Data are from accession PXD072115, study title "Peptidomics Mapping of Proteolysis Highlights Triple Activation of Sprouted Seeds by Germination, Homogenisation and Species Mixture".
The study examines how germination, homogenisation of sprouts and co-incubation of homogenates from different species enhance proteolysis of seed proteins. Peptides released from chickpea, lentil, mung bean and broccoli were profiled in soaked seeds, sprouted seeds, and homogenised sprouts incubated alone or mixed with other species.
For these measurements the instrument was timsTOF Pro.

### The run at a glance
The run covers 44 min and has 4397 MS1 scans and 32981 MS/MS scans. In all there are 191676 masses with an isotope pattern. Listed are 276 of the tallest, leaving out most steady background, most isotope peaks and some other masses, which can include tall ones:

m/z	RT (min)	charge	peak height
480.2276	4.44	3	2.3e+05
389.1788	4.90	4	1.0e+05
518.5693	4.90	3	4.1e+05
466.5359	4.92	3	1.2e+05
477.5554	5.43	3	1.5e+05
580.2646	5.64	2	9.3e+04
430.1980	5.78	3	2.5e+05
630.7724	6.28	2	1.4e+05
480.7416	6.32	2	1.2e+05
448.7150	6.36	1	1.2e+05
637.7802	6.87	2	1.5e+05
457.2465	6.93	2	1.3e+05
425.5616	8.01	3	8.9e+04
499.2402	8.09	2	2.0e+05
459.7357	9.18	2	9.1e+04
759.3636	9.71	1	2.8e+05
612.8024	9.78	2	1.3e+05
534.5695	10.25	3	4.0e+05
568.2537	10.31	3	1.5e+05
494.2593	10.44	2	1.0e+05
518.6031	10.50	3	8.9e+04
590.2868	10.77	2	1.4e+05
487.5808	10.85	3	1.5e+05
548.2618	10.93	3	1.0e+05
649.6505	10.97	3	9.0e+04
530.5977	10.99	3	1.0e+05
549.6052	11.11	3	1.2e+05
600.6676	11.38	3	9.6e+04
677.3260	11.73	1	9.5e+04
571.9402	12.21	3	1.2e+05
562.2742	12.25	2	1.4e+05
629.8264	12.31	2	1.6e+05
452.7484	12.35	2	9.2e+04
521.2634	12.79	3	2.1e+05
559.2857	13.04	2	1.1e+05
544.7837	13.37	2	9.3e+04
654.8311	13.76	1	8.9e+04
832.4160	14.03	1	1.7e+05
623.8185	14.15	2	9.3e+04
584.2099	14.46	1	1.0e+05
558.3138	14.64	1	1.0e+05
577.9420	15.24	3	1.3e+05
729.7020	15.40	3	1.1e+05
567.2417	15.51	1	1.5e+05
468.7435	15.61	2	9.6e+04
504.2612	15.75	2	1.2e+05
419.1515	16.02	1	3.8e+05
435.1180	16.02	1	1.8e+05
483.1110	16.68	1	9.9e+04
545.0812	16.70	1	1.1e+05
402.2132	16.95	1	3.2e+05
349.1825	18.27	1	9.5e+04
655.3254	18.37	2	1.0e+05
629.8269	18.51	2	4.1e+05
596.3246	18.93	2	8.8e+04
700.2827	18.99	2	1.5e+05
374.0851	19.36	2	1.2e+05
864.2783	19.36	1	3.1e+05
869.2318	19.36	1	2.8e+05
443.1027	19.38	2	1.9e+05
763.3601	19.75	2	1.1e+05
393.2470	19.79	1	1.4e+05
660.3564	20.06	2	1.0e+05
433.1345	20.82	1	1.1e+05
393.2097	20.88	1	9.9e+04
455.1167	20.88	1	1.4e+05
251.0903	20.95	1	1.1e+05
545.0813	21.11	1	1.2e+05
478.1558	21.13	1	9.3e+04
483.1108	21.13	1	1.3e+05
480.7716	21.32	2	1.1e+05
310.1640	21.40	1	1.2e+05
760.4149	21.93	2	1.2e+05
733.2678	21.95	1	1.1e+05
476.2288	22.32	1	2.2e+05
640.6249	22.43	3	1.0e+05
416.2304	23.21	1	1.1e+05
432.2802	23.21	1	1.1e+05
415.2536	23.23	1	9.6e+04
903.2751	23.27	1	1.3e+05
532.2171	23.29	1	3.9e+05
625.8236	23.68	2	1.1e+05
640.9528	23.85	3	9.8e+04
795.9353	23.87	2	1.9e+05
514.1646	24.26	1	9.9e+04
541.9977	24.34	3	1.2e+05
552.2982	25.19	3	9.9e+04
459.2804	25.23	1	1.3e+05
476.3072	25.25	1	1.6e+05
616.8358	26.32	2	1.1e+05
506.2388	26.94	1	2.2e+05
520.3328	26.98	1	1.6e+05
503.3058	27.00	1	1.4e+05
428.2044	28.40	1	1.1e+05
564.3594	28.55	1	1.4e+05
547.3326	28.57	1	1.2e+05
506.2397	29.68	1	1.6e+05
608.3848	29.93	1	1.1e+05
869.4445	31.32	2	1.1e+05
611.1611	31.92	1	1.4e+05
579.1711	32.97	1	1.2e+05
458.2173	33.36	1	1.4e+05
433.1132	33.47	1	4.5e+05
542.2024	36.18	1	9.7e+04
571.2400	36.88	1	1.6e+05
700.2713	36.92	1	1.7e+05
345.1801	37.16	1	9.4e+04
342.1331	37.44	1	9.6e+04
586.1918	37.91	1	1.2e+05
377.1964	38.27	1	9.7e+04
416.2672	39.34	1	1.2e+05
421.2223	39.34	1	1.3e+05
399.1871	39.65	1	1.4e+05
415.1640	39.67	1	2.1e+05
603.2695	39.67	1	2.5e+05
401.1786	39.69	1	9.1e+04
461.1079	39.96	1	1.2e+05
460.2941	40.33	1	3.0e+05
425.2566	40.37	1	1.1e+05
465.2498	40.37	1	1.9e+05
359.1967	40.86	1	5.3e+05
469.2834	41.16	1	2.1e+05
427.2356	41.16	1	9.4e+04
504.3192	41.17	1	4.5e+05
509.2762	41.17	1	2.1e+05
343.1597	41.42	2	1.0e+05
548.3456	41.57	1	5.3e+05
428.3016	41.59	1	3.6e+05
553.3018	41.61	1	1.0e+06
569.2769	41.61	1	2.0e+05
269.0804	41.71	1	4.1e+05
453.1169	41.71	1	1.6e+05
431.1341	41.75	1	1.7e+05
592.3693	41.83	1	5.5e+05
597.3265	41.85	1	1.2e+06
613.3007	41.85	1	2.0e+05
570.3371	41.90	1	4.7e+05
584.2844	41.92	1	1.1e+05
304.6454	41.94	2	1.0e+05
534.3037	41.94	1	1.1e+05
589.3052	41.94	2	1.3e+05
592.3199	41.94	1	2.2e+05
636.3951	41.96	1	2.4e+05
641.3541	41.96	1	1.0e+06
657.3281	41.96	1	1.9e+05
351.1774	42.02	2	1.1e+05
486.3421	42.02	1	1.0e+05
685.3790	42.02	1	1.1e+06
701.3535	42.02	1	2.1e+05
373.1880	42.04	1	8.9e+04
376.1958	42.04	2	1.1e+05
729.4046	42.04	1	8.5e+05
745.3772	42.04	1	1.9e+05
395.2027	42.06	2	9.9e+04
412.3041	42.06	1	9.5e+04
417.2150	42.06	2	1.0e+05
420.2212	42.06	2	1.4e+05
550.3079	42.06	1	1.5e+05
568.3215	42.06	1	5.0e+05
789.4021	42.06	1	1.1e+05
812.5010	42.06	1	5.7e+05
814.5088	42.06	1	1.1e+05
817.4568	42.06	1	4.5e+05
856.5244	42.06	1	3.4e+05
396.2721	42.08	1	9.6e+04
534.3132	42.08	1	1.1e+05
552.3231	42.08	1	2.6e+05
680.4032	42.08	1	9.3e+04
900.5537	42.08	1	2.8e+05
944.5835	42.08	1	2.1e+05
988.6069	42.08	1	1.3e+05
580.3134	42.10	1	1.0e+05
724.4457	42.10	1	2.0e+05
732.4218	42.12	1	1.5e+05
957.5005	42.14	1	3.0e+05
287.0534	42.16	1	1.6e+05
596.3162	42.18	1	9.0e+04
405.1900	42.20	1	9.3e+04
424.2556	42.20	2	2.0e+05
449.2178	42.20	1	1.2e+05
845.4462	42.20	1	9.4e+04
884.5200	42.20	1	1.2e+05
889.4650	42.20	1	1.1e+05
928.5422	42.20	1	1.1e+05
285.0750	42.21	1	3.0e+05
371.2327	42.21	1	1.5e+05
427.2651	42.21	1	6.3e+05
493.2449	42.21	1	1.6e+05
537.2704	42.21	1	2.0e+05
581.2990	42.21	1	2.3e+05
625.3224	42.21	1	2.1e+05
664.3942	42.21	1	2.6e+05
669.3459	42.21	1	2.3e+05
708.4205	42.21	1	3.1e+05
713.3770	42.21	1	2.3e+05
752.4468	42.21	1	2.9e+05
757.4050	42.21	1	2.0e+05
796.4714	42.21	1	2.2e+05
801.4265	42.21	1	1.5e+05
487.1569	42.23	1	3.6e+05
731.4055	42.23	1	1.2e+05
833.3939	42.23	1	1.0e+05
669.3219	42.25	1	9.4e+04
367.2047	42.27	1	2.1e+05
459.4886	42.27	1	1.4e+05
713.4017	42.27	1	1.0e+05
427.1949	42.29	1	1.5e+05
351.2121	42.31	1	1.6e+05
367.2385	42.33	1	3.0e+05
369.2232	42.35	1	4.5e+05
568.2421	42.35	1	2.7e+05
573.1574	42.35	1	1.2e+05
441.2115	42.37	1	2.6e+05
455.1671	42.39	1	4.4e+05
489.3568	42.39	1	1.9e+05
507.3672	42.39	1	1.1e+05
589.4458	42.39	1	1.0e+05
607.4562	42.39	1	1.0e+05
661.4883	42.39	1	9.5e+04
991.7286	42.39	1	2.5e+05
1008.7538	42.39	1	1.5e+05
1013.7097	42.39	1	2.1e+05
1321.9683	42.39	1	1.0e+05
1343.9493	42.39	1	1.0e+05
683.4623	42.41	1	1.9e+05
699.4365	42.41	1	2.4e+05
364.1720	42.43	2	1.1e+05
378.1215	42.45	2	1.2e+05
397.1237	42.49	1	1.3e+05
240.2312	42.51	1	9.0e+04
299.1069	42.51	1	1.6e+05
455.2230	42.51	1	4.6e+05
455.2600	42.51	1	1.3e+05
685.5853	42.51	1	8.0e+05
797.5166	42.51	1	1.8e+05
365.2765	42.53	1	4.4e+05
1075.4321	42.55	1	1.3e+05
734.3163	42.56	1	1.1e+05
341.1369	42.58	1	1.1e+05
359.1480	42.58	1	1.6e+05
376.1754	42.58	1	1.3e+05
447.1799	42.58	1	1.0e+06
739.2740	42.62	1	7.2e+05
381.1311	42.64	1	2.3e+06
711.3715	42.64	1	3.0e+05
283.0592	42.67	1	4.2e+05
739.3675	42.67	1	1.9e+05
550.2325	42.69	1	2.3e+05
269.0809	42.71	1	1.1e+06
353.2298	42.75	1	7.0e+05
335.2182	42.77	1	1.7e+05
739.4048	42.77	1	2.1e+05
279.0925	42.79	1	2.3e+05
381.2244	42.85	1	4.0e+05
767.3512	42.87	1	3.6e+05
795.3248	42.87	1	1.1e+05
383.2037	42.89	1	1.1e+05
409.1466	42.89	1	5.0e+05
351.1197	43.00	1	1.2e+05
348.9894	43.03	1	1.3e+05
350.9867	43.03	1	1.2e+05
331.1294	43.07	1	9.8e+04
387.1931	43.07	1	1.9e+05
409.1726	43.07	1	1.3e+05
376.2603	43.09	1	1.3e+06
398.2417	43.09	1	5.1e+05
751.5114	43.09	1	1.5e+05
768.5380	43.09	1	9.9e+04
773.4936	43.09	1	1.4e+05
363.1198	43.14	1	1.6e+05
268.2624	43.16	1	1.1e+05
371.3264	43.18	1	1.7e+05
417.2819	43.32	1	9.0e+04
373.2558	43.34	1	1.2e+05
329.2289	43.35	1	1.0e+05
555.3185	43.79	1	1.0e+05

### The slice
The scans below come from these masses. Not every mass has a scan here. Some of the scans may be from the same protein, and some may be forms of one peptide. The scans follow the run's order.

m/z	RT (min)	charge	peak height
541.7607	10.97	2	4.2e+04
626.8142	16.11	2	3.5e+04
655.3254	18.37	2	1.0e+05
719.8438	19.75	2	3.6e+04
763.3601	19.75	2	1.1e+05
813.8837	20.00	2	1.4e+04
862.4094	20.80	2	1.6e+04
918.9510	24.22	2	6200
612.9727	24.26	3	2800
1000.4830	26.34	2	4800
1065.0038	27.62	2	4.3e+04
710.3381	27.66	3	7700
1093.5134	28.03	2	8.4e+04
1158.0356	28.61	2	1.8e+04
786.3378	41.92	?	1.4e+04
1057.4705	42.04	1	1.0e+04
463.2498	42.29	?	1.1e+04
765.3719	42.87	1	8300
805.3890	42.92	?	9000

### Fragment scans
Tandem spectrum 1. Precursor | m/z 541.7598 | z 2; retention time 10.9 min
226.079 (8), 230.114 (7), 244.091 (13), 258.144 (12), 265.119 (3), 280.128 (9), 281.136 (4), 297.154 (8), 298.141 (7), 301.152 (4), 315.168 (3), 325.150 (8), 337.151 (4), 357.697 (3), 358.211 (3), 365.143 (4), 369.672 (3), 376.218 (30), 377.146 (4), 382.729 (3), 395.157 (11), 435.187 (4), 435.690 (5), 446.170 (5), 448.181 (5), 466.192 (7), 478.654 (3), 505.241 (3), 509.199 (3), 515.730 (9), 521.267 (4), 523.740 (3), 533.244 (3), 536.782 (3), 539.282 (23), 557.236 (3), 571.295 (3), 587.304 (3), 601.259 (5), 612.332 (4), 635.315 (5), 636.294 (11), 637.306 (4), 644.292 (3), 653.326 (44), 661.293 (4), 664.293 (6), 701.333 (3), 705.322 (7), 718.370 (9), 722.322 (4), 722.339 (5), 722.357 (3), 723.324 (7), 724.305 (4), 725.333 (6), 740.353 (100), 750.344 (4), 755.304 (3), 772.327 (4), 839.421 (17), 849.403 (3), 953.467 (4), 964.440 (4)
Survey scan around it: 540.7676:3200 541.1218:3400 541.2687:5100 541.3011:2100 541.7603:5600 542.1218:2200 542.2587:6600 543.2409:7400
Peptide call: ENVSNYTQK
Match confidence: 0.99
Fragment annotation: 740.353 [y6], 653.326 [y5], 376.218 [y3], 539.282 [y4], 839.421 [y7], 244.091 [b2], 258.144 [y2-NH3], 636.294 [y5-NH3], 226.079 [b2-H2O], 325.150 [b3-H2O], 230.114 [int TQ], 466.192 [int SNYT], 723.324 [y6-NH3], 722.339 [y6-H2O], 635.315 [y5-H2O], 953.467 [y8], 301.152 [int NVS], 521.267 [y4-H2O], 365.143 [int SNY], 533.244 [prec-NH3++], 358.211 [y3-H2O], 265.119 [int YT], 315.168 [a3]

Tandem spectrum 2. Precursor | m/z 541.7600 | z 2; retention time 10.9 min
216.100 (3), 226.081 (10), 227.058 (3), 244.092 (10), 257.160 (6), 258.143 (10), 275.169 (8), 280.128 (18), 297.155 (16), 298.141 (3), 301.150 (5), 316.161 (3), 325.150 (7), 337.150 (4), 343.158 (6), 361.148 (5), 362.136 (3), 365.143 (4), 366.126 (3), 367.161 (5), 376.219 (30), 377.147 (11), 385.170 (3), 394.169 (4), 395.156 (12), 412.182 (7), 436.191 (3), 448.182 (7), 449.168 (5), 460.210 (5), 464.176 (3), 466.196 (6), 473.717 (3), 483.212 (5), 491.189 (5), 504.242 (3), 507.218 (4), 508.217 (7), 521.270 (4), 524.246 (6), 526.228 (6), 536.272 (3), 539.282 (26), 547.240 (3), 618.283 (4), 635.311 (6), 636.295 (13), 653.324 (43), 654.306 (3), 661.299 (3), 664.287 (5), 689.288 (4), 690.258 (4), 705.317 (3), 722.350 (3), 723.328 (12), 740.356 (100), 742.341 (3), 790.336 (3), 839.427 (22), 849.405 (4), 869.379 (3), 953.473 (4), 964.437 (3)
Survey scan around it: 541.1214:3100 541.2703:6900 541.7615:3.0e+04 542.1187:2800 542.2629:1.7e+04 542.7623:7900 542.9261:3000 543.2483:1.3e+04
Same precursor as scan 1 and at about the same time. Shared peaks include that scan's b2, y3, y4, y5, y6, y7 and y8.
Peptide call: ENVSNYTQK
Match confidence: 0.99
Fragment annotation: 740.356 [y6], 653.324 [y5], 376.219 [y3], 539.282 [y4], 839.427 [y7], 636.295 [y5-NH3], 723.328 [y6-NH3], 244.092 [b2], 258.143 [y2-NH3], 226.081 [b2-H2O], 275.169 [y2], 325.150 [b3-H2O], 412.182 [b4-H2O], 635.311 [y5-H2O], 526.228 [b5-H2O], 466.196 [int SNYT], 343.158 [b3], 257.160 [y2-H2O], 301.150 [int NVS], 507.218 [int NYTQ], 521.270 [y4-H2O], 365.143 [int SNY], 689.288 [b6-H2O], 953.473 [y8], 790.336 [b7-H2O], 216.100 [a2], 722.350 [y6-H2O]

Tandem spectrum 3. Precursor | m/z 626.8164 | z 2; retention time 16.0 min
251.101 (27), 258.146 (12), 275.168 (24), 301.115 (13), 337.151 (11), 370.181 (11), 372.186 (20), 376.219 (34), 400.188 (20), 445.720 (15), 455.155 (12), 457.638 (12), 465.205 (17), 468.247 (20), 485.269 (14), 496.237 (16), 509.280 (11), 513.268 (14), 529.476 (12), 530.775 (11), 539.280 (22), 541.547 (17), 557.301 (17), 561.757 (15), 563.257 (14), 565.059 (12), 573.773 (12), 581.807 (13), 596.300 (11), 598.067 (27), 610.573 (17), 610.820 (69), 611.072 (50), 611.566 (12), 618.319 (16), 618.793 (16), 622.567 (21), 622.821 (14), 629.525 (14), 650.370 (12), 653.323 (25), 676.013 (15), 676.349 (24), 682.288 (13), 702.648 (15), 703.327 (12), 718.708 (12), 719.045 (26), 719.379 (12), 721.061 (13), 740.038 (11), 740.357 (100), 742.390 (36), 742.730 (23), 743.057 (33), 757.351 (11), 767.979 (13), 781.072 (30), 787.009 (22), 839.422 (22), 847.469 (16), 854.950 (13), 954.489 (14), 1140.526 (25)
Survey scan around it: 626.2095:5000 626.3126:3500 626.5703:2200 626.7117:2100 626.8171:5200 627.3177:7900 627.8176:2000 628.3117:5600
Against scan 2, the neutral mass is about 170.11 Da heavier. Shared peaks include that scan's y2, y3, y4, y5, y6 and y7. Shifted by that mass: scan 2's b3 to 513.268 (b5 here).
Peptide call: IGENVSNYTQK
Match confidence: 0.90
Fragment annotation: 740.357 [y6], 376.219 [y3], 653.323 [y5], 275.168 [y2], 539.280 [y4], 839.422 [y7], 496.237 [b5-NH3], 561.757 [y10-NH3++], 485.269 [a5], 513.268 [b5], 301.115 [int GEN], 258.146 [y2-NH3]

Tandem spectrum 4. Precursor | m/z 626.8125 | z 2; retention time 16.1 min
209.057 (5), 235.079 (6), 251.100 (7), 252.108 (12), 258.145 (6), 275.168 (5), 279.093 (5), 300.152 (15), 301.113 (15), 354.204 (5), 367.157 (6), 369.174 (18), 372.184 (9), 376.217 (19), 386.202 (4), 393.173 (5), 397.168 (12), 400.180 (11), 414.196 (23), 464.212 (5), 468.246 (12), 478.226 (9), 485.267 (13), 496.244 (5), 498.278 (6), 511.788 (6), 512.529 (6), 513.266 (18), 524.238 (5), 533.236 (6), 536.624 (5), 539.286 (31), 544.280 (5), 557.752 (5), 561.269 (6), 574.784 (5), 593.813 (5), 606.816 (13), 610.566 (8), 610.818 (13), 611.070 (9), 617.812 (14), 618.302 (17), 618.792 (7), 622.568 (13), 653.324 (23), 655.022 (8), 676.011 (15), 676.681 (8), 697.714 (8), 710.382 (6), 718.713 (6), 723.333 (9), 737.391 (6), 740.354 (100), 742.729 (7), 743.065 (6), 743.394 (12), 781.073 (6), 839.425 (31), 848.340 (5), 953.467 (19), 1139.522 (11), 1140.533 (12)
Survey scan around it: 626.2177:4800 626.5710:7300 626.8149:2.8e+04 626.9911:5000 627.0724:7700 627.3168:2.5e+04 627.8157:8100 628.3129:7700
Same precursor as scan 3 and at about the same time. Recurring here: that scan's b5, y2, y3, y4, y5, y6 and y7.
Peptide call: IGENVSNYTQK
Match confidence: 0.99
Fragment annotation: 740.354 [y6], 839.425 [y7], 539.286 [y4], 653.324 [y5], 414.196 [b4], 953.467 [y8], 376.217 [y3], 513.266 [b5], 618.302 [prec-NH3++], 301.113 [int GEN], 300.152 [b3], 617.812 [prec-H2O++], 485.267 [a5], 397.168 [b4-NH3], 1140.533 [y10 13C], 1139.522 [y10], 400.180 [int GENV], 723.333 [y6-NH3], 258.145 [y2-NH3], 561.269 [y10-H2O++], 533.236 [y9-NH3++], 275.168 [y2], 464.212 [int VSNY], 393.173 [int YTQ], 496.244 [b5-NH3], 386.202 [a4]

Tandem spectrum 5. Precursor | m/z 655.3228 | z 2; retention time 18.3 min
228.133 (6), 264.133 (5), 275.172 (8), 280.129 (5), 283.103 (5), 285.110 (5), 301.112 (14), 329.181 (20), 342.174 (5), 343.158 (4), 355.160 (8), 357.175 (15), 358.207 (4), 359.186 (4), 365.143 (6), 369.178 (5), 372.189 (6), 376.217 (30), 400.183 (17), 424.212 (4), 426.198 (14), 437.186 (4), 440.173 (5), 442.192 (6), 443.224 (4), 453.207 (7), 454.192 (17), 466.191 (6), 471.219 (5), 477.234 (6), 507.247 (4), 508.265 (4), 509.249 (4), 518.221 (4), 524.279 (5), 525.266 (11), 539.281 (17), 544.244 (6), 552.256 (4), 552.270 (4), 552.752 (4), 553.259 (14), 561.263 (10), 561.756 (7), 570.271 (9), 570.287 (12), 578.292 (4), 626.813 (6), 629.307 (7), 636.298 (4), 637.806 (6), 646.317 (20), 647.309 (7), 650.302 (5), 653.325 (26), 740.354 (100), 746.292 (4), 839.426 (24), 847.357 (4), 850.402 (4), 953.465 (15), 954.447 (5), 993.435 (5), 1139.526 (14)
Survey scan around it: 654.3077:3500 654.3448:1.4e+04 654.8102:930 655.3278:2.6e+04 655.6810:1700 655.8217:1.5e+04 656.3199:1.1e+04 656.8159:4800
Compared with scan 3, the neutral mass is about 57.01 Da heavier. The peaks in common include scan 3's y2, y3, y4, y5, y6 and y7. Shifted by that mass: scan 3's b5 to 570.287 (b6 here).
Peptide call: GIGENVSNYTQK
Match confidence: 0.99
Fragment annotation: 740.354 [y6], 376.217 [y3], 653.325 [y5], 839.426 [y7], 646.317 [prec-H2O++], 329.181 [a4], 454.192 [b5-NH3], 539.281 [y4], 400.183 [int GENV], 953.465 [y8], 357.175 [b4], 1139.526 [y10], 553.259 [b6-NH3], 301.112 [int GEN], 570.287 [b6], 561.263 [y10-H2O++], 570.271 [y10++], 275.172 [y2], 453.207 [b5-H2O], 561.756 [y10-NH3++], 466.191 [int SNYT], 477.234 [y8++], 228.133 [b3], 626.813 [y11++], 365.143 [int SNY], 471.219 [b5], 283.103 [int GEN-H2O], 443.224 [a5], 358.207 [y3-H2O], 552.270 [b6-H2O], 636.298 [y5-NH3], 343.158 [int ENV], 359.186 [y3-NH3]

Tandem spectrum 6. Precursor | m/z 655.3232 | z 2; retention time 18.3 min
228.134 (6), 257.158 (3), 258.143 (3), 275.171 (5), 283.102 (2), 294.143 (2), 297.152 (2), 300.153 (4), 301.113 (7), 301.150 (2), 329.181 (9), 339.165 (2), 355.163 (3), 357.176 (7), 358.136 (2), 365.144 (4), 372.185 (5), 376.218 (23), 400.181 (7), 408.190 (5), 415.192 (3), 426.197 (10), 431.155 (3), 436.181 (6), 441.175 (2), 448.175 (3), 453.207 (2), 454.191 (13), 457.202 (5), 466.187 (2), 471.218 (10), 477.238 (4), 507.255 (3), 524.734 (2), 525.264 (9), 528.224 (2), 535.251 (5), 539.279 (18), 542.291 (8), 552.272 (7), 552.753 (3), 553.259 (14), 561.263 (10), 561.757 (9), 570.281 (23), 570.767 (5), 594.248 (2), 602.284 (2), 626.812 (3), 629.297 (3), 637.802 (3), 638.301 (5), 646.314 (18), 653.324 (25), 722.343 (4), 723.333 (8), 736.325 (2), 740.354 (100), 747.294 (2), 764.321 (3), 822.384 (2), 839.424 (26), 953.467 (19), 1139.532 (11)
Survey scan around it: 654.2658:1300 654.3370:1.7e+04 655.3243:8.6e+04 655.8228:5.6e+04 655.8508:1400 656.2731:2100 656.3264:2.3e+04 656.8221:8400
Same precursor as scan 5 and at about the same time. The peaks in common include scan 5's y4, y5, y6, y7, y8, y8++, y10 and y11++.
Peptide call: GIGENVSNYTQK
Match confidence: 0.99
Fragment annotation: 740.354 [y6], 839.424 [y7], 653.324 [y5], 376.218 [y3], 953.467 [y8], 646.314 [prec-H2O++], 539.279 [y4], 553.259 [b6-NH3], 454.191 [b5-NH3], 1139.532 [y10], 471.218 [b5], 561.263 [y10-H2O++], 329.181 [a4], 561.757 [y10-NH3++], 723.333 [y6-NH3], 301.113 [int GEN], 357.176 [b4], 400.181 [int GENV], 552.272 [b6-H2O], 228.134 [b3], 275.171 [y2], 722.343 [y6-H2O], 365.144 [int SNY], 477.238 [y8++], 300.153 [int IGE], 415.192 [int NVSN], 626.812 [y11++], 257.158 [y2-H2O], 258.143 [y2-NH3], 453.207 [b5-H2O], 301.150 [int NVS], 339.165 [b4-H2O], 283.102 [int GEN-H2O]

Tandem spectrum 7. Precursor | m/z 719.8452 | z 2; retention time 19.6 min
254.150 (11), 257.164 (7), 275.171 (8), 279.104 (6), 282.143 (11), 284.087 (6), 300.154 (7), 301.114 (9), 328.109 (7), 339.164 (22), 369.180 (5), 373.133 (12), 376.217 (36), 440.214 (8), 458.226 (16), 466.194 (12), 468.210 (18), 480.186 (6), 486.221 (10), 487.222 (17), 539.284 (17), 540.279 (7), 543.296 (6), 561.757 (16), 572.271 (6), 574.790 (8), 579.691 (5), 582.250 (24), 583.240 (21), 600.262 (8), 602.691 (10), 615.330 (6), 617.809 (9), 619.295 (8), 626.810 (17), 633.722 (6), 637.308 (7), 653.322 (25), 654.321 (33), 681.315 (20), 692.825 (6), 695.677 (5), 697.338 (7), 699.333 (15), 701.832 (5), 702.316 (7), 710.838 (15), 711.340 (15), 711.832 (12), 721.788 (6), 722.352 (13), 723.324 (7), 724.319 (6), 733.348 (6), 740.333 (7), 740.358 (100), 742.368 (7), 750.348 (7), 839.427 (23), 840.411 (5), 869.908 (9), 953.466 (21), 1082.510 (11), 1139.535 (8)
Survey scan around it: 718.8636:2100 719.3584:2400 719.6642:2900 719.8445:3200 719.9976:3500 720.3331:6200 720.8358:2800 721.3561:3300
Against scan 6, the neutral mass is about 129.04 Da heavier. Shared peaks include scan 6's y3, y4, y5, y6, y7, y8, y10 and y11++. Moved by the same mass: that scan's b4 to 486.221 (b5 here), b5 to 600.262 (b6 here).
Peptide call: EGIGENVSNYTQK
Match confidence: 0.99
Fragment annotation: 740.358 [y6], 376.217 [y3], 653.322 [y5], 582.250 [b6-H2O], 839.427 [y7], 339.164 [b4-H2O], 953.466 [y8], 583.240 [b6-NH3], 681.315 [b7-H2O], 468.210 [b5-H2O], 539.284 [y4], 626.810 [y11++], 561.757 [y10-NH3++], 458.226 [a5], 711.340 [prec-NH3++], 710.838 [prec-H2O++], 699.333 [b7], 722.352 [y6-H2O], 466.194 [int SNYT], 1082.510 [y9], 282.143 [b3-H2O], 486.221 [b5], 617.809 [y11-H2O++], 301.114 [int GEN], 275.171 [y2], 1139.535 [y10], 600.262 [b6], 723.324 [y6-NH3], 300.154 [b3], 572.271 [a6]

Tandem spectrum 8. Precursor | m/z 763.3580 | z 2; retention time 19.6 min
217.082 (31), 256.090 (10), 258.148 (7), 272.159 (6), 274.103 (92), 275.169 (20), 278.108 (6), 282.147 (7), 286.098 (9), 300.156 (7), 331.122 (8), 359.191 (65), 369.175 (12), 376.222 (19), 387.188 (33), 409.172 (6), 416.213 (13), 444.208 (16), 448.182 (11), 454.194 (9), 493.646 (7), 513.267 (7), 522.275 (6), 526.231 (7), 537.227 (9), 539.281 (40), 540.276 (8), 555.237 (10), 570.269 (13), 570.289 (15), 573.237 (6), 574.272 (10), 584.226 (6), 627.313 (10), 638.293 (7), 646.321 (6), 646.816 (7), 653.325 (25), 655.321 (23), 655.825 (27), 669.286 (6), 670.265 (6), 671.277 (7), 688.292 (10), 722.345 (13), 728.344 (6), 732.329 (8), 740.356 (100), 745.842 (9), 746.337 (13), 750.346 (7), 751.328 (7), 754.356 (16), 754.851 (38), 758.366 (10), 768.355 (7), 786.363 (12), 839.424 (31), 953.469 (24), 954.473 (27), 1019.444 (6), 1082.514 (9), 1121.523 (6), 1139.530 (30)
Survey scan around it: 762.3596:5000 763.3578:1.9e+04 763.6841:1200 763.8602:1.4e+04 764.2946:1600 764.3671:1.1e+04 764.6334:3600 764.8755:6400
Relative to scan 7, this peptide measures about 87.03 Da heavier. The two peak together, so the shorter may have broken off the longer in the ion source. Recurring here: scan 7's y3, y4, y5, y6, y7, y8, y9 and y10. Moved by the same mass: that scan's b3 to 387.188 (b4 here), b7 to 786.363 (b8 here).
Peptide call: SEGIGENVSNYTQK
Match confidence: 0.99
Fragment annotation: 740.356 [y6], 274.103 [b3], 359.191 [y3-NH3], 539.281 [y4], 754.851 [prec-NH3++], 387.188 [b4], 217.082 [b2], 839.424 [y7], 1139.530 [y10], 655.825 [y12++ 13C], 954.473 [y8 13C], 653.325 [y5], 953.469 [y8], 655.321 [y12++], 275.169 [y2], 376.222 [y3], 754.356 [prec-H2O++], 444.208 [b5], 722.345 [y6-H2O], 416.213 [a5], 570.269 [y10++], 786.363 [b8], 369.175 [b4-H2O], 758.366 [a8], 555.237 [b6-H2O], 256.090 [b3-H2O], 1082.514 [y9], 282.147 [int EGI-H2O], 300.156 [int EGI], 258.148 [y2-NH3], 768.355 [b8-H2O], 646.816 [y12-NH3++], 670.265 [b7-NH3], 646.321 [y12-H2O++], 669.286 [b7-H2O], 1121.523 [y10-H2O]

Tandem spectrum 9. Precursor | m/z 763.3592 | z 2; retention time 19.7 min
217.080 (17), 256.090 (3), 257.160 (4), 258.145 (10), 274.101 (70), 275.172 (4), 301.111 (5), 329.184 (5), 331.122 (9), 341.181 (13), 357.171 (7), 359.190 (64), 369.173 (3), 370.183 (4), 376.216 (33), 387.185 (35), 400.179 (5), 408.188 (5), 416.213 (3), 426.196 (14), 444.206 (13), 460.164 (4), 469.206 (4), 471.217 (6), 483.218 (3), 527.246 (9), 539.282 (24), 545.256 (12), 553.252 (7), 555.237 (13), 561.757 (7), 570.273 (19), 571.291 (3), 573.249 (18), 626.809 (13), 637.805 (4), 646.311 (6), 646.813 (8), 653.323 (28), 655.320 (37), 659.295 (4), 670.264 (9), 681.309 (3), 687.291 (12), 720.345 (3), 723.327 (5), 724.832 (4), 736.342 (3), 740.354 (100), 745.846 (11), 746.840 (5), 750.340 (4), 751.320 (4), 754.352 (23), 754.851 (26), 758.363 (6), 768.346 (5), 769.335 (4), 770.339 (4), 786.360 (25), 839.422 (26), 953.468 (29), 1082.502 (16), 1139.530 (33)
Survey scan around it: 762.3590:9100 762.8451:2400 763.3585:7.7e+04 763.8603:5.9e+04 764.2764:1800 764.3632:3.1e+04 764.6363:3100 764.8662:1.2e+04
The same precursor as scan 8 and at about the same time. The peaks in common include scan 8's y5, y6, y7, y8, y9, y10, y10++ and y12++.
Peptide call: SEGIGENVSNYTQK
Match confidence: 0.99
Fragment annotation: 740.354 [y6], 274.101 [b3], 359.190 [y3-NH3], 655.320 [y12++], 387.185 [b4], 376.216 [y3], 1139.530 [y10], 953.468 [y8], 653.323 [y5], 839.422 [y7], 754.851 [prec-NH3++], 786.360 [b8], 539.282 [y4], 754.352 [prec-H2O++], 570.273 [y10++], 573.249 [b6], 217.080 [b2], 1082.502 [y9], 426.196 [b5-H2O], 555.237 [b6-H2O], 626.809 [y11++], 444.206 [b5], 545.256 [a6], 687.291 [b7], 258.145 [y2-NH3], 670.264 [b7-NH3], 646.813 [y12-NH3++], 561.757 [y10-NH3++], 758.363 [a8], 646.311 [y12-H2O++], 723.327 [y6-NH3], 400.179 [int GENV], 768.346 [b8-H2O], 301.111 [int GEN], 659.295 [a7], 275.172 [y2], 257.160 [y2-H2O], 769.335 [b8-NH3], 256.090 [b3-H2O], 416.213 [a5], 369.173 [b4-H2O]

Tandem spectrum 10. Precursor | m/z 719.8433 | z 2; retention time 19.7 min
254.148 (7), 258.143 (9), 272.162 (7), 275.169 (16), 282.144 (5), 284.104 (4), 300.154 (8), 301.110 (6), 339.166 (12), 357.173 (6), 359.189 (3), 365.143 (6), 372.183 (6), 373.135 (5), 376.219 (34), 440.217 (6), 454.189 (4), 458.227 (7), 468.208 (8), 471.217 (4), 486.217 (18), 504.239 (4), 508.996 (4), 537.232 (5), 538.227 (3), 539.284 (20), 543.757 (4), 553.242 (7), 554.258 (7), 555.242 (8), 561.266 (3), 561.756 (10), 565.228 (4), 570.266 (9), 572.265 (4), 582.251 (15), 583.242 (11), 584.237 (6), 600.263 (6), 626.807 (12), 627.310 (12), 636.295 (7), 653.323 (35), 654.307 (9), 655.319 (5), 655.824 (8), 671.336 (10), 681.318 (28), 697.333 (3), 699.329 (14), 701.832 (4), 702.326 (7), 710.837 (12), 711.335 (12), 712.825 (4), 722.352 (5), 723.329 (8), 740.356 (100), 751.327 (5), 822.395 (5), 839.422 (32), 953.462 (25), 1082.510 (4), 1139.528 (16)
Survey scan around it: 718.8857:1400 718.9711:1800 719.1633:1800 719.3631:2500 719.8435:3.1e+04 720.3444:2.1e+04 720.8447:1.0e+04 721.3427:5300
The same precursor as scan 7 and at about the same time. Recurring here: that scan's y4, y5, y6, y7, y8, y9, y10 and y11++.
Peptide call: EGIGENVSNYTQK
Match confidence: 0.99
Fragment annotation: 740.356 [y6], 653.323 [y5], 376.219 [y3], 839.422 [y7], 681.318 [b7-H2O], 953.462 [y8], 539.284 [y4], 486.217 [b5], 1139.528 [y10], 275.169 [y2], 582.251 [b6-H2O], 699.329 [b7], 711.335 [prec-NH3++], 627.310 [y11++ 13C], 710.837 [prec-H2O++], 626.807 [y11++], 339.166 [b4-H2O], 583.242 [b6-NH3], 671.336 [a7], 561.756 [y10-NH3++], 258.143 [y2-NH3], 570.266 [y10++], 300.154 [b3], 468.208 [b5-H2O], 655.824 [y12++ 13C], 723.329 [y6-NH3], 272.162 [a3], 636.295 [y5-NH3], 357.173 [b4], 301.110 [int GEN], 365.143 [int SNY], 600.263 [b6], 655.319 [y12++], 282.144 [b3-H2O], 722.352 [y6-H2O], 822.395 [y7-NH3], 572.265 [a6], 1082.510 [y9], 561.266 [y10-H2O++], 359.189 [y3-NH3]

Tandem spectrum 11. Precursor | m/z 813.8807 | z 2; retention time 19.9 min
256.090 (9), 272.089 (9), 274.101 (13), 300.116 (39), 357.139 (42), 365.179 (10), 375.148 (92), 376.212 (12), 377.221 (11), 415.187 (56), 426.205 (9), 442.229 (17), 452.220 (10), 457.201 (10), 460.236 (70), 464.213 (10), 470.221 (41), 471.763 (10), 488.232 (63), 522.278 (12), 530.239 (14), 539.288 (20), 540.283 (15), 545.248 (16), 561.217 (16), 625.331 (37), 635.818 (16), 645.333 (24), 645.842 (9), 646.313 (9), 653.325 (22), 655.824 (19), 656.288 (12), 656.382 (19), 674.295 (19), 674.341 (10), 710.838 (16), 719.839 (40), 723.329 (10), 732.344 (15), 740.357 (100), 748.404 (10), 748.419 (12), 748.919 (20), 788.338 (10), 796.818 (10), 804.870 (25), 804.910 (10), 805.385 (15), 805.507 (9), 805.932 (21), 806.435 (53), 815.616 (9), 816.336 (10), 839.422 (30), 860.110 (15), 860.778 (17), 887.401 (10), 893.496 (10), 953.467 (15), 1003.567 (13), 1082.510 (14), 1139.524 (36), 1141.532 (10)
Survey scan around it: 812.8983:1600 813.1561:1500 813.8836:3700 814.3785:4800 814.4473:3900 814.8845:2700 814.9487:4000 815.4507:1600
Against scan 9, this peptide measures about 101.04 Da heavier. The peaks in common include scan 9's y3, y4, y5, y6, y7, y8, y9 and y10. Shifted by that mass: scan 9's b3 to 375.148 (b4 here), b4 to 488.232 (b5 here), b5 to 545.248 (b6 here), b6 to 674.295 (b7 here), b7 to 788.338 (b8 here).
Peptide call: TSEGIGENVSNYTQK
Match confidence: 0.99
Fragment annotation: 740.357 [y6], 375.148 [b4], 460.236 [a5], 488.232 [b5], 357.139 [b4-H2O], 470.221 [b5-H2O], 719.839 [y13++], 300.116 [b3-H2O], 1139.524 [y10], 839.422 [y7], 804.870 [prec-H2O++], 653.325 [y5], 539.288 [y4], 674.295 [b7], 545.248 [b6], 710.838 [y13-H2O++], 953.467 [y8], 805.385 [prec-NH3++], 1082.510 [y9], 274.101 [int SEG], 376.212 [y3], 656.288 [b7-H2O], 887.401 [b9], 788.338 [b8], 723.329 [y6-NH3], 464.213 [int VSNY], 646.313 [y12-H2O++], 256.090 [int SEG-H2O]

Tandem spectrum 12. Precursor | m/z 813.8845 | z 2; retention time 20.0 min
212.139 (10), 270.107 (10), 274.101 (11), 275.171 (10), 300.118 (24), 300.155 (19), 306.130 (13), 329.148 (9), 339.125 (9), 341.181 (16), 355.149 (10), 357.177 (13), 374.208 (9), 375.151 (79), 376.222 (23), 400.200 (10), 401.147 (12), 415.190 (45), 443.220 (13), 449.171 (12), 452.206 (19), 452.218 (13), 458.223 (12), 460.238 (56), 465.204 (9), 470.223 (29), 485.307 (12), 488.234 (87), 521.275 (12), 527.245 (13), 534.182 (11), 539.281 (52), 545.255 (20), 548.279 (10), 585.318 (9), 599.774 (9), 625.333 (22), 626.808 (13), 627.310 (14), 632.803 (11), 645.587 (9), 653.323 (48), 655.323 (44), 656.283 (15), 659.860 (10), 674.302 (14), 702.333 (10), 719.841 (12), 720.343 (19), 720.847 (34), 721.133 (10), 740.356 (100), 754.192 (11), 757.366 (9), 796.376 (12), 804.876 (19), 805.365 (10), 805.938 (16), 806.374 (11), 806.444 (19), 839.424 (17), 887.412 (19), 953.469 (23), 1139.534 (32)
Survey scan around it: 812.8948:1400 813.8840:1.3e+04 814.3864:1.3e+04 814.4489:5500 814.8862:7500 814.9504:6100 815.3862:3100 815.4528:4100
Same precursor as scan 11 and at about the same time. Shared peaks include that scan's y3, y4, y5, y6, y7, y8, y10 and y13++.
Peptide call: TSEGIGENVSNYTQK
Match confidence: 0.99
Fragment annotation: 740.356 [y6], 488.234 [b5], 375.151 [b4], 460.238 [a5], 539.281 [y4], 653.323 [y5], 415.190 [int NVSN], 655.323 [y12++], 1139.534 [y10], 470.223 [b5-H2O], 300.118 [b3-H2O], 376.222 [y3], 953.469 [y8], 545.255 [b6], 887.412 [b9], 300.155 [int EGI], 804.876 [prec-H2O++], 720.343 [y13++ 13C], 839.424 [y7], 656.283 [b7-H2O], 674.302 [b7], 627.310 [y11++ 13C], 527.245 [b6-H2O], 357.177 [int EGIG], 626.808 [y11++], 719.841 [y13++], 521.275 [y4-H2O], 274.101 [int SEG], 275.171 [y2], 805.365 [prec-NH3++]

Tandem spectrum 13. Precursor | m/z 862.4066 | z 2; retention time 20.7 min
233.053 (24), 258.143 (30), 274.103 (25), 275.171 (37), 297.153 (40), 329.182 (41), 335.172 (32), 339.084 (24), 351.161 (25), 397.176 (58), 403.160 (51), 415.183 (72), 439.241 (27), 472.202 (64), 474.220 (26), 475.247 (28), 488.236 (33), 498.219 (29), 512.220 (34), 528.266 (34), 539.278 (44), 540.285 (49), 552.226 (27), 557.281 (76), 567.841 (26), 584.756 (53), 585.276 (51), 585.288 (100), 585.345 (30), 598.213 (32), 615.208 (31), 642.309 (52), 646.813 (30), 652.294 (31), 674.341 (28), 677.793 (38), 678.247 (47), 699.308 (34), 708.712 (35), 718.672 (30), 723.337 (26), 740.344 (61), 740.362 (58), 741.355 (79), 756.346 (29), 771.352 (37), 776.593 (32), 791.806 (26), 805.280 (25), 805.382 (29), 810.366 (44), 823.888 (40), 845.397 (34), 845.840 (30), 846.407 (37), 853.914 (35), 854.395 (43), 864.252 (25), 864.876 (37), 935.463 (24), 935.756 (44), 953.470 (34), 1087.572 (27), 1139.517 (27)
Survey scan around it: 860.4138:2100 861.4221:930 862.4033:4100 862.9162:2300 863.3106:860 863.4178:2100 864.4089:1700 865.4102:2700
Against scan 12, this peptide measures about 97.04 Da heavier. Recurring here: that scan's y2, y4, y6 and y8. Shifted by that mass: that scan's b4 to 472.202 (b5 here), b5 to 585.288 (b6 here), b6 to 642.309 (b7 here), b7 to 771.352 (b8 here).
Peptide call: PTSEGIGENVSNYTQK
Match confidence: 0.99
Fragment annotation: 585.288 [b6], 415.183 [b4], 472.202 [b5], 397.176 [b4-H2O], 740.362 [y6], 642.309 [b7], 539.278 [y4], 275.171 [y2], 771.352 [b8], 953.470 [y8], 258.143 [a3], 646.813 [y12-NH3++], 723.337 [y6-NH3], 274.103 [int SEG], 935.463 [y8-H2O]

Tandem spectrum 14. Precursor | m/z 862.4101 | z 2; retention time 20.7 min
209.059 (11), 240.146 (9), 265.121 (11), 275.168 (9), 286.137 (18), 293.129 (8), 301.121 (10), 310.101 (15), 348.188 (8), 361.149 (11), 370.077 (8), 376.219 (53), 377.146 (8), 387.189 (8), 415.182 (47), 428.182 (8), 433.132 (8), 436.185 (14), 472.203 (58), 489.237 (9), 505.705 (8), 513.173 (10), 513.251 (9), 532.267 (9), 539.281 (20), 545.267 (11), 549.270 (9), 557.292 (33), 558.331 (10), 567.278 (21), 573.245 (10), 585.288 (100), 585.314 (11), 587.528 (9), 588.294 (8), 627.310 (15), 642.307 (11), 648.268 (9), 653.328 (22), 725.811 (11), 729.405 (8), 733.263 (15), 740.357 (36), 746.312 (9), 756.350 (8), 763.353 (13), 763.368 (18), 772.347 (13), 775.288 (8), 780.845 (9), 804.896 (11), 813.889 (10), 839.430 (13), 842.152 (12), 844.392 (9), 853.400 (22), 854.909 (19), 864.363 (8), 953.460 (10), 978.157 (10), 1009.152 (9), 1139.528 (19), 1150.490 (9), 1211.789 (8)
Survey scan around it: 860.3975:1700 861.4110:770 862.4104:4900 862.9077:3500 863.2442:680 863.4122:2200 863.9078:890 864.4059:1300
Same precursor as scan 13 and at about the same time. Recurring here: scan 13's b4, b5, b6, b7, y2, y4, y6 and y8.
Peptide call: PTSEGIGENVSNYTQK
Match confidence: 0.99
Fragment annotation: 585.288 [b6], 472.203 [b5], 376.219 [y3], 415.182 [b4], 740.357 [y6], 557.292 [a6], 853.400 [prec-H2O++], 653.328 [y5], 567.278 [b6-H2O], 539.281 [y4], 1139.528 [y10], 286.137 [b3], 763.353 [y14++], 839.430 [y7], 642.307 [b7], 813.889 [y15++], 953.460 [y8], 275.168 [y2], 387.189 [a4]

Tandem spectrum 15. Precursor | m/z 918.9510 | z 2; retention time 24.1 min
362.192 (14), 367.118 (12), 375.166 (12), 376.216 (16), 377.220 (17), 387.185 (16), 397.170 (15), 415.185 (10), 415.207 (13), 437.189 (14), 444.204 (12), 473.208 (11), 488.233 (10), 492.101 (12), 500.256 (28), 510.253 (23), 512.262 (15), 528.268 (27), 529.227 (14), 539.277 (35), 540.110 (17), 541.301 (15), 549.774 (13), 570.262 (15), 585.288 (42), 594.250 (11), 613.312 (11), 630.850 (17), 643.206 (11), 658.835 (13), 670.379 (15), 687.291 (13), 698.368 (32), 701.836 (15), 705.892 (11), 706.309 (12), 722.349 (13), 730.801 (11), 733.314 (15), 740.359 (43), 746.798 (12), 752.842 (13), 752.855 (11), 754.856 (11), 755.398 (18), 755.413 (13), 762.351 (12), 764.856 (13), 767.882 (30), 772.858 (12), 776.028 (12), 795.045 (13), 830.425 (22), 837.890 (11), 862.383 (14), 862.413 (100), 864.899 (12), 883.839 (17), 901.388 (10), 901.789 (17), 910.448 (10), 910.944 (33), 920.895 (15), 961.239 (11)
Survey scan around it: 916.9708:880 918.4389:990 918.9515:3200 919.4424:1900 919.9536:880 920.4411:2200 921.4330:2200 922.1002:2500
Relative to scan 14, this peptide measures about 113.08 Da heavier. Shared peaks include that scan's y3, y4 and y6. Moved by the same mass: that scan's b4 to 528.268 (b5 here), b5 to 585.288 (b6 here), b6 to 698.368 (b7 here), b7 to 755.398 (b8 here).
Peptide call: IPTSEGIGENVSNYTQK
Match confidence: 0.99
Fragment annotation: 862.413 [y16++], 740.359 [y6], 585.288 [b6], 539.277 [y4], 698.368 [b7], 528.268 [b5], 510.253 [b5-H2O], 755.398 [b8], 387.185 [int SEGI], 376.216 [y3], 570.262 [y10++], 670.379 [a7], 722.349 [y6-H2O], 754.856 [y14-NH3++], 415.185 [int PTSE], 910.448 [prec-NH3++]

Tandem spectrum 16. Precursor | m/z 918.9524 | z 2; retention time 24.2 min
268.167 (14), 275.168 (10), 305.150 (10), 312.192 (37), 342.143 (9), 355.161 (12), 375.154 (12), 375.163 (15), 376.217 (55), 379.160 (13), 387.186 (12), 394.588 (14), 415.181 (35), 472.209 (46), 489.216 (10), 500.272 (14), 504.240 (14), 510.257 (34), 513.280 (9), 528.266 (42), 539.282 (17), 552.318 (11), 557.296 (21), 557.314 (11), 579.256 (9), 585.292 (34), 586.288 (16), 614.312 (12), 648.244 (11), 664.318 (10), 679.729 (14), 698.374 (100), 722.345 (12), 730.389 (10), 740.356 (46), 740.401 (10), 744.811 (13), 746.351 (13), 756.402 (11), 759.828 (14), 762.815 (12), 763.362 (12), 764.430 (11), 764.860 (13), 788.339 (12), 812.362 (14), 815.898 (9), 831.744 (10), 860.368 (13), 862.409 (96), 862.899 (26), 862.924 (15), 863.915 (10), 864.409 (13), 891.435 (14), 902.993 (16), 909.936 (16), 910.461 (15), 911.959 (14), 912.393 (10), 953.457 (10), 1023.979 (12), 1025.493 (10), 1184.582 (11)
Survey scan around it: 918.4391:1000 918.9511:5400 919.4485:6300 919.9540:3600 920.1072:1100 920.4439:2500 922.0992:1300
Same precursor as scan 15 and at about the same time. The peaks in common include scan 15's b5, b6, b7, y3, y4, y6 and y16++.
Peptide call: IPTSEGIGENVSNYTQK
Match confidence: 0.99
Fragment annotation: 698.374 [b7], 862.409 [y16++], 376.217 [y3], 740.356 [y6], 528.266 [b5], 312.192 [b3], 415.181 [int PTSE], 510.257 [b5-H2O], 585.292 [b6], 557.296 [a6], 539.282 [y4], 909.936 [prec-H2O++], 500.272 [a5], 379.160 [int NYT], 763.362 [y14++], 722.345 [y6-H2O], 375.154 [int TSEG], 387.186 [int SEGI], 1184.582 [b12], 275.168 [y2], 953.457 [y8]

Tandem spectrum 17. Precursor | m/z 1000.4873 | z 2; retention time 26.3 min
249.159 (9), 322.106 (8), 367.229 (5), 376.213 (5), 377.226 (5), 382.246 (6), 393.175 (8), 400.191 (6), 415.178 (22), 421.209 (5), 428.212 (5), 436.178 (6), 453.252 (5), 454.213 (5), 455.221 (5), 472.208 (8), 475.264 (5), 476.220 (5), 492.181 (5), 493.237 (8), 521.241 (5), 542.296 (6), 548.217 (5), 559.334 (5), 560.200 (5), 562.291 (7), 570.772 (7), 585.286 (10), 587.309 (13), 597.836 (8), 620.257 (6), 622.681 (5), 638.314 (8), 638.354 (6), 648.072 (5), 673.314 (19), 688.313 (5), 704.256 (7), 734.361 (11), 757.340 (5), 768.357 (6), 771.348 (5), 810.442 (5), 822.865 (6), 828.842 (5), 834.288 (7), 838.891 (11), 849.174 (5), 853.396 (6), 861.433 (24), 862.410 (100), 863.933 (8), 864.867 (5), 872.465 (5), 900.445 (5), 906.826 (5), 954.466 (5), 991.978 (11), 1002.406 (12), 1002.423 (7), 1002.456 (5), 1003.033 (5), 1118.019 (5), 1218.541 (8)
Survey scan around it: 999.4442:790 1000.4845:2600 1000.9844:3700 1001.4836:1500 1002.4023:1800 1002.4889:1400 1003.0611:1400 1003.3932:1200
Peptide call: YIPTSEGIGENVSNYTQK
Match confidence: 0.45
Fragment annotation: 862.410 [y16++], 861.433 [b8], 673.314 [b6-H2O], 991.978 [prec-NH3++], 585.286 [int PTSEGI], 249.159 [a2], 393.175 [int YTQ], 562.291 [b5], 853.396 [y16-H2O++], 475.264 [b4], 900.445 [b9-H2O], 376.213 [y3]

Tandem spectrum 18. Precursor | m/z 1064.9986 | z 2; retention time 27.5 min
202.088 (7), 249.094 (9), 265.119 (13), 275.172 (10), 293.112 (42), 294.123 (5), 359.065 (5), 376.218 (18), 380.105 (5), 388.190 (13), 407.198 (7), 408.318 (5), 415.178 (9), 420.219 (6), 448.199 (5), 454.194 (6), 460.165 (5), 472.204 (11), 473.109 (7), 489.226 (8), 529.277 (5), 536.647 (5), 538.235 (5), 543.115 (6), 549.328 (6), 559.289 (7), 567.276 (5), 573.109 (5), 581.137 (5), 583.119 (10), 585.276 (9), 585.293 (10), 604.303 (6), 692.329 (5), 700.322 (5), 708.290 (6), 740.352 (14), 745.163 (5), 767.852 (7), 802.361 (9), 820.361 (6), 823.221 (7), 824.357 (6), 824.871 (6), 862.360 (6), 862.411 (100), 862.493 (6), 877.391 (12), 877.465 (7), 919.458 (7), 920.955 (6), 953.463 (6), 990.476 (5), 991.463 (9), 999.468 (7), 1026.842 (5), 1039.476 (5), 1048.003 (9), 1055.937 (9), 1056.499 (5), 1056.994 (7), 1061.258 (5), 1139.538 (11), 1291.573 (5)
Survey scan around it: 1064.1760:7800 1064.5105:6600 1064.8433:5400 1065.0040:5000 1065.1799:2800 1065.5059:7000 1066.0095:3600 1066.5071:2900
Against scan 16, this peptide measures about 292.09 Da heavier. Recurring here: that scan's y2, y3, y6, y8 and y16++. Shifted by that mass: that scan's b5 to 820.361 (b7 here), b6 to 877.391 (b8 here), b7 to 990.476 (b9 here).
Peptide call: EYIPTSEGIGENVSNYTQK
Match confidence: 0.99
Fragment annotation: 862.411 [y16++], 293.112 [b2], 376.218 [y3], 740.352 [y6], 265.119 [a2], 388.190 [b3-H2O], 877.391 [b8], 1139.538 [y10], 472.204 [int PTSEG], 275.172 [y2], 415.178 [int PTSE], 991.463 [y18-H2O++], 802.361 [b7-H2O], 1056.994 [prec-NH3++ 13C], 604.303 [b5], 820.361 [b7], 953.463 [y8], 1056.499 [prec-NH3++], 990.476 [b9]

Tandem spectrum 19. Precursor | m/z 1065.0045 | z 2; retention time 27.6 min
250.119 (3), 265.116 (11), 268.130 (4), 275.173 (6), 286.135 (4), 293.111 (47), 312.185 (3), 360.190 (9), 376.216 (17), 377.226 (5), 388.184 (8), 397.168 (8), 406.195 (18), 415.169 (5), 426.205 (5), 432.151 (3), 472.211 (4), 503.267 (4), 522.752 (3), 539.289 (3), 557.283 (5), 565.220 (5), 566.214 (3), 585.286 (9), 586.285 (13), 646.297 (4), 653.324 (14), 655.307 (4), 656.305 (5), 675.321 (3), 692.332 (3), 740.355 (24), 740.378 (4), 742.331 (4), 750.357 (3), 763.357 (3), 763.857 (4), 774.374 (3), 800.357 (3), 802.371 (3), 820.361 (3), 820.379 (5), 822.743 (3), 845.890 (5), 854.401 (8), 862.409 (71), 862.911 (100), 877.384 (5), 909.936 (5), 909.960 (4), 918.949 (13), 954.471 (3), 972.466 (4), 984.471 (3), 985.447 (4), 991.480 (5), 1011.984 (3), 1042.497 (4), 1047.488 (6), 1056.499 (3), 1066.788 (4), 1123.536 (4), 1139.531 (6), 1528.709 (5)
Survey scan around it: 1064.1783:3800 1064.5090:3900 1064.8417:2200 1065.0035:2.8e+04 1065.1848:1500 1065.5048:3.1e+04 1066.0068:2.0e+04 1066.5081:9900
The same precursor as scan 18 and at about the same time. Recurring here: that scan's b2, b7, b8, y2, y3, y6, y10 and y16++.
Peptide call: EYIPTSEGIGENVSNYTQK
Match confidence: 0.99
Fragment annotation: 862.911 [y16++ 13C], 862.409 [y16++], 293.111 [b2], 740.355 [y6], 406.195 [b3], 376.216 [y3], 653.324 [y5], 918.949 [y17++], 586.285 [b5-H2O], 265.116 [a2], 585.286 [int PTSEGI], 388.184 [b3-H2O], 1047.488 [b10], 1139.531 [y10], 275.173 [y2], 991.480 [y18-H2O++], 909.936 [y17-H2O++], 820.379 [b7], 877.384 [b8], 972.466 [b9-H2O], 763.857 [y14++ 13C], 539.289 [y4], 763.357 [y14++], 1056.499 [prec-NH3++], 802.371 [b7-H2O]

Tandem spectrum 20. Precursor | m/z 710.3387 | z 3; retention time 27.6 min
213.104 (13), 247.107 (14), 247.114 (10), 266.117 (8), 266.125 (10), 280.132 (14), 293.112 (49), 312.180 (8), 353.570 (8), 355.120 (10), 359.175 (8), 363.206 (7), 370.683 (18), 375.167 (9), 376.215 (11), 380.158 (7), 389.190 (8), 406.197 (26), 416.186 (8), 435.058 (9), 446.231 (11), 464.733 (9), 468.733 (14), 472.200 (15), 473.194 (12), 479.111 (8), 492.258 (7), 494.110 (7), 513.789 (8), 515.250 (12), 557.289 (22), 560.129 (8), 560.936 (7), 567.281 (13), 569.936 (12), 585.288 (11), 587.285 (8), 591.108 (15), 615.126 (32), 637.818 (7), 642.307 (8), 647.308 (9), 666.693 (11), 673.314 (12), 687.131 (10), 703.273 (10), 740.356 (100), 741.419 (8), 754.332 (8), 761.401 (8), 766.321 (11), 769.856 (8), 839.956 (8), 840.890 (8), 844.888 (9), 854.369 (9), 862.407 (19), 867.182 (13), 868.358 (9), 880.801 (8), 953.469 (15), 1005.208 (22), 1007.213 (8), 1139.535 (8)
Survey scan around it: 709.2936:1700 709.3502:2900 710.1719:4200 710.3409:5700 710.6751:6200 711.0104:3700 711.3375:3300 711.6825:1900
Same neutral mass as scan 19, in a different charge state and at about the same time. Shared peaks include scan 19's b2, b3, y3, y6, y10 and y16++.
Peptide call: EYIPTSEGIGENVSNYTQK
Match confidence: 0.90
Fragment annotation: 740.356 [y6], 293.112 [b2], 406.197 [b3], 862.407 [y16++], 370.683 [y6++], 472.200 [int PTSEG], 953.469 [y8], 673.314 [b6-H2O], 376.215 [y3], 585.288 [int PTSEGI], 1139.535 [y10]

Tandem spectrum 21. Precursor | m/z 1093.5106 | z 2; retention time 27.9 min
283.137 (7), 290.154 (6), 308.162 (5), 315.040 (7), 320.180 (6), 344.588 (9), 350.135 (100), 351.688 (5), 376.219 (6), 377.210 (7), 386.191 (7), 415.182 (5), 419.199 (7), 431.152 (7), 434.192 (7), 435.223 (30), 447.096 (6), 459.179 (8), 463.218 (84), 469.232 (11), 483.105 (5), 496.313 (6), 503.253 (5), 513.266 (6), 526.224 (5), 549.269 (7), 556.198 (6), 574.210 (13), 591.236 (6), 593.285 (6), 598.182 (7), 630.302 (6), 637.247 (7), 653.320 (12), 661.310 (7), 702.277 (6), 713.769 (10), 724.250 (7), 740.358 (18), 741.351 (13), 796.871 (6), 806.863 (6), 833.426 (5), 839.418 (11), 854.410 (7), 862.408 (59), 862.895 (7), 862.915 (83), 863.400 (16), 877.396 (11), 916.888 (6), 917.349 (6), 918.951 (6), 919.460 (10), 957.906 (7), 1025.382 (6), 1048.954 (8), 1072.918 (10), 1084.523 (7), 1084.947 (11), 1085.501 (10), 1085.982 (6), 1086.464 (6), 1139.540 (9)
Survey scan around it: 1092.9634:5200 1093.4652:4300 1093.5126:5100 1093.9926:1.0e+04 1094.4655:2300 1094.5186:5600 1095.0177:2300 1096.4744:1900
Against scan 19, this peptide measures about 57.01 Da heavier. Shared peaks include scan 19's y3, y5, y6, y10, y16++ and y17++. Moved by the same mass: that scan's b3 to 463.218 (b4 here), b7 to 877.396 (b8 here).
Peptide call: GEYIPTSEGIGENVSNYTQK
Match confidence: 0.90
Fragment annotation: 350.135 [b3], 463.218 [b4], 862.915 [y16++ 13C], 862.408 [y16++], 435.223 [a4], 740.358 [y6], 653.320 [y5], 877.396 [b8], 839.418 [y7], 919.460 [y17++ 13C], 1139.540 [y10], 1084.523 [prec-H2O++], 661.310 [b6], 918.951 [y17++], 376.219 [y3], 415.182 [int PTSE], 503.253 [int EYIP]

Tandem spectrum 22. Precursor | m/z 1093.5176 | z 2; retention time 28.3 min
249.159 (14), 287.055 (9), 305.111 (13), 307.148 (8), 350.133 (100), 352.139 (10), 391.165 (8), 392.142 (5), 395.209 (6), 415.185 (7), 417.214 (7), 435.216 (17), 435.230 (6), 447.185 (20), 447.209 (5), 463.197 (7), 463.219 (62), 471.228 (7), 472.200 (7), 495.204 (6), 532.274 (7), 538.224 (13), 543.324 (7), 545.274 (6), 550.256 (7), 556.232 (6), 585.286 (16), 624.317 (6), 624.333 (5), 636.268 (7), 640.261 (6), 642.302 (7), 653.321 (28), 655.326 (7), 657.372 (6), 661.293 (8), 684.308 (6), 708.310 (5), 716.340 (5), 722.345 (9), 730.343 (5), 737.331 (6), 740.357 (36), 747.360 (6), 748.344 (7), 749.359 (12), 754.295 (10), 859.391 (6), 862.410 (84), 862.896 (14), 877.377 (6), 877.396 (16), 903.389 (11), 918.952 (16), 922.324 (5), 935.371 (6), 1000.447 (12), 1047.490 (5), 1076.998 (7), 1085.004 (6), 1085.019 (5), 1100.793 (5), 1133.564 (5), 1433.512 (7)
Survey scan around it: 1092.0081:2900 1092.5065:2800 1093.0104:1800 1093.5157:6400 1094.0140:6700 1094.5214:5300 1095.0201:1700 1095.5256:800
The same precursor as scan 21 and at about the same time. Shared peaks include that scan's b3, b4, b8, y5, y6, y16++ and y17++.
Peptide call: GEYIPTSEGIGENVSNYTQK
Match confidence: 0.90
Fragment annotation: 350.133 [b3], 862.410 [y16++], 463.219 [b4], 740.357 [y6], 653.321 [y5], 585.286 [int PTSEGI], 877.396 [b8], 918.952 [y17++], 722.345 [y6-H2O], 748.344 [b7], 472.200 [int PTSEG], 655.326 [y12++], 415.185 [int PTSE], 1085.004 [prec-NH3++], 859.391 [b8-H2O], 730.343 [b7-H2O], 1047.490 [b10]

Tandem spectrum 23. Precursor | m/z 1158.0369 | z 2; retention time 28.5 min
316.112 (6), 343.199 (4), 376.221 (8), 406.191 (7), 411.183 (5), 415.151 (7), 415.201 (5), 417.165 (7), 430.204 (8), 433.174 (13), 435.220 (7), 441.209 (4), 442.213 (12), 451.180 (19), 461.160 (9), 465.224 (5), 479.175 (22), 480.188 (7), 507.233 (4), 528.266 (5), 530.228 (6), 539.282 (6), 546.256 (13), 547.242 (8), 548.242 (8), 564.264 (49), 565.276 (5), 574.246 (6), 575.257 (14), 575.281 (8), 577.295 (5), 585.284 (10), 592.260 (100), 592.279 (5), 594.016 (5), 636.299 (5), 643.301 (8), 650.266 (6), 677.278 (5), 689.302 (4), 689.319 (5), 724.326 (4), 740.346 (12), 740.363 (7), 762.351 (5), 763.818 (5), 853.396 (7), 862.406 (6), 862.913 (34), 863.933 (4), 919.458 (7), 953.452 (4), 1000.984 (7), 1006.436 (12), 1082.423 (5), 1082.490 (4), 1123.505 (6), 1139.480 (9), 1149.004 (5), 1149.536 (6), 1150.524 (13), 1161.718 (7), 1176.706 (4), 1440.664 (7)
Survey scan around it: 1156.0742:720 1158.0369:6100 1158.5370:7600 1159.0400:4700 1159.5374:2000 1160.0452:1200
Against scan 22, the neutral mass is about 129.04 Da heavier. Shared peaks include that scan's y6 and y16++. Moved by the same mass: that scan's b3 to 479.175 (b4 here), b4 to 592.260 (b5 here), b8 to 1006.436 (b9 here).
Peptide call: EGEYIPTSEGIGENVSNYTQK
Match confidence: 0.99
Fragment annotation: 592.260 [b5], 564.264 [a5], 479.175 [b4], 451.180 [a4], 1006.436 [b9], 585.284 [int PTSEGI], 461.160 [b4-H2O], 376.221 [y3], 853.396 [y16-H2O++], 740.363 [y6], 539.282 [y4], 574.246 [b5-H2O], 316.112 [b3], 862.406 [y16++], 1149.536 [prec-NH3++], 636.299 [y5-NH3], 689.319 [b6], 1082.490 [y9], 953.452 [y8]

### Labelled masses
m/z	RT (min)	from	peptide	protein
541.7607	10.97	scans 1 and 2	ENVSNYTQK	Seed biotin-containing protein SBP65 (A0A1S2XET4)
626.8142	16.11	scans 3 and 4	IGENVSNYTQK	Seed biotin-containing protein SBP65 (A0A1S2XET4)
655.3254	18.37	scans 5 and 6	GIGENVSNYTQK	Seed biotin-containing protein SBP65 (A0A1S2XET4)
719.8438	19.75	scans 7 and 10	EGIGENVSNYTQK	Seed biotin-containing protein SBP65 (A0A1S2XET4)
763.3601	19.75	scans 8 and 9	SEGIGENVSNYTQK	Seed biotin-containing protein SBP65 (A0A1S2XET4)
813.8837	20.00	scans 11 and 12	TSEGIGENVSNYTQK	Seed biotin-containing protein SBP65 (A0A1S2XET4)
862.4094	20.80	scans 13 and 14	PTSEGIGENVSNYTQK	Seed biotin-containing protein SBP65 (A0A1S2XET4)
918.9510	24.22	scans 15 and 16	IPTSEGIGENVSNYTQK	Seed biotin-containing protein SBP65 (A0A1S2XET4)
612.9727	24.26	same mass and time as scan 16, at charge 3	IPTSEGIGENVSNYTQK	Seed biotin-containing protein SBP65 (A0A1S2XET4)
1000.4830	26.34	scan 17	YIPTSEGIGENVSNYTQK (only a guess)	Seed biotin-containing protein SBP65 (A0A1S2XET4), if the peptide is right
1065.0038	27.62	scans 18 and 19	EYIPTSEGIGENVSNYTQK	Seed biotin-containing protein SBP65 (A0A1S2XET4)
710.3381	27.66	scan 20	EYIPTSEGIGENVSNYTQK	Seed biotin-containing protein SBP65 (A0A1S2XET4)
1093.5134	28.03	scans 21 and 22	GEYIPTSEGIGENVSNYTQK	Seed biotin-containing protein SBP65 (A0A1S2XET4)
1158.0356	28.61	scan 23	EGEYIPTSEGIGENVSNYTQK	Seed biotin-containing protein SBP65 (A0A1S2XET4)
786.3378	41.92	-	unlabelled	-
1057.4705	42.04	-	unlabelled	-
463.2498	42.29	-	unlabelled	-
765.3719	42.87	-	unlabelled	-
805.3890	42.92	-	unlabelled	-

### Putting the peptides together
- Scans 1, 2, 3, 4, 5, 6, 7, 8, 9, 10, 11, 12, 13, 14, 15, 16, 18, 19, 20, 21, 22 and 23: 11 peptides of Seed biotin-containing protein SBP65 (LOC101504303, A0A1S2XET4). These scans cover residues 447-467 of its 667 residues. Scan 17 may belong here too.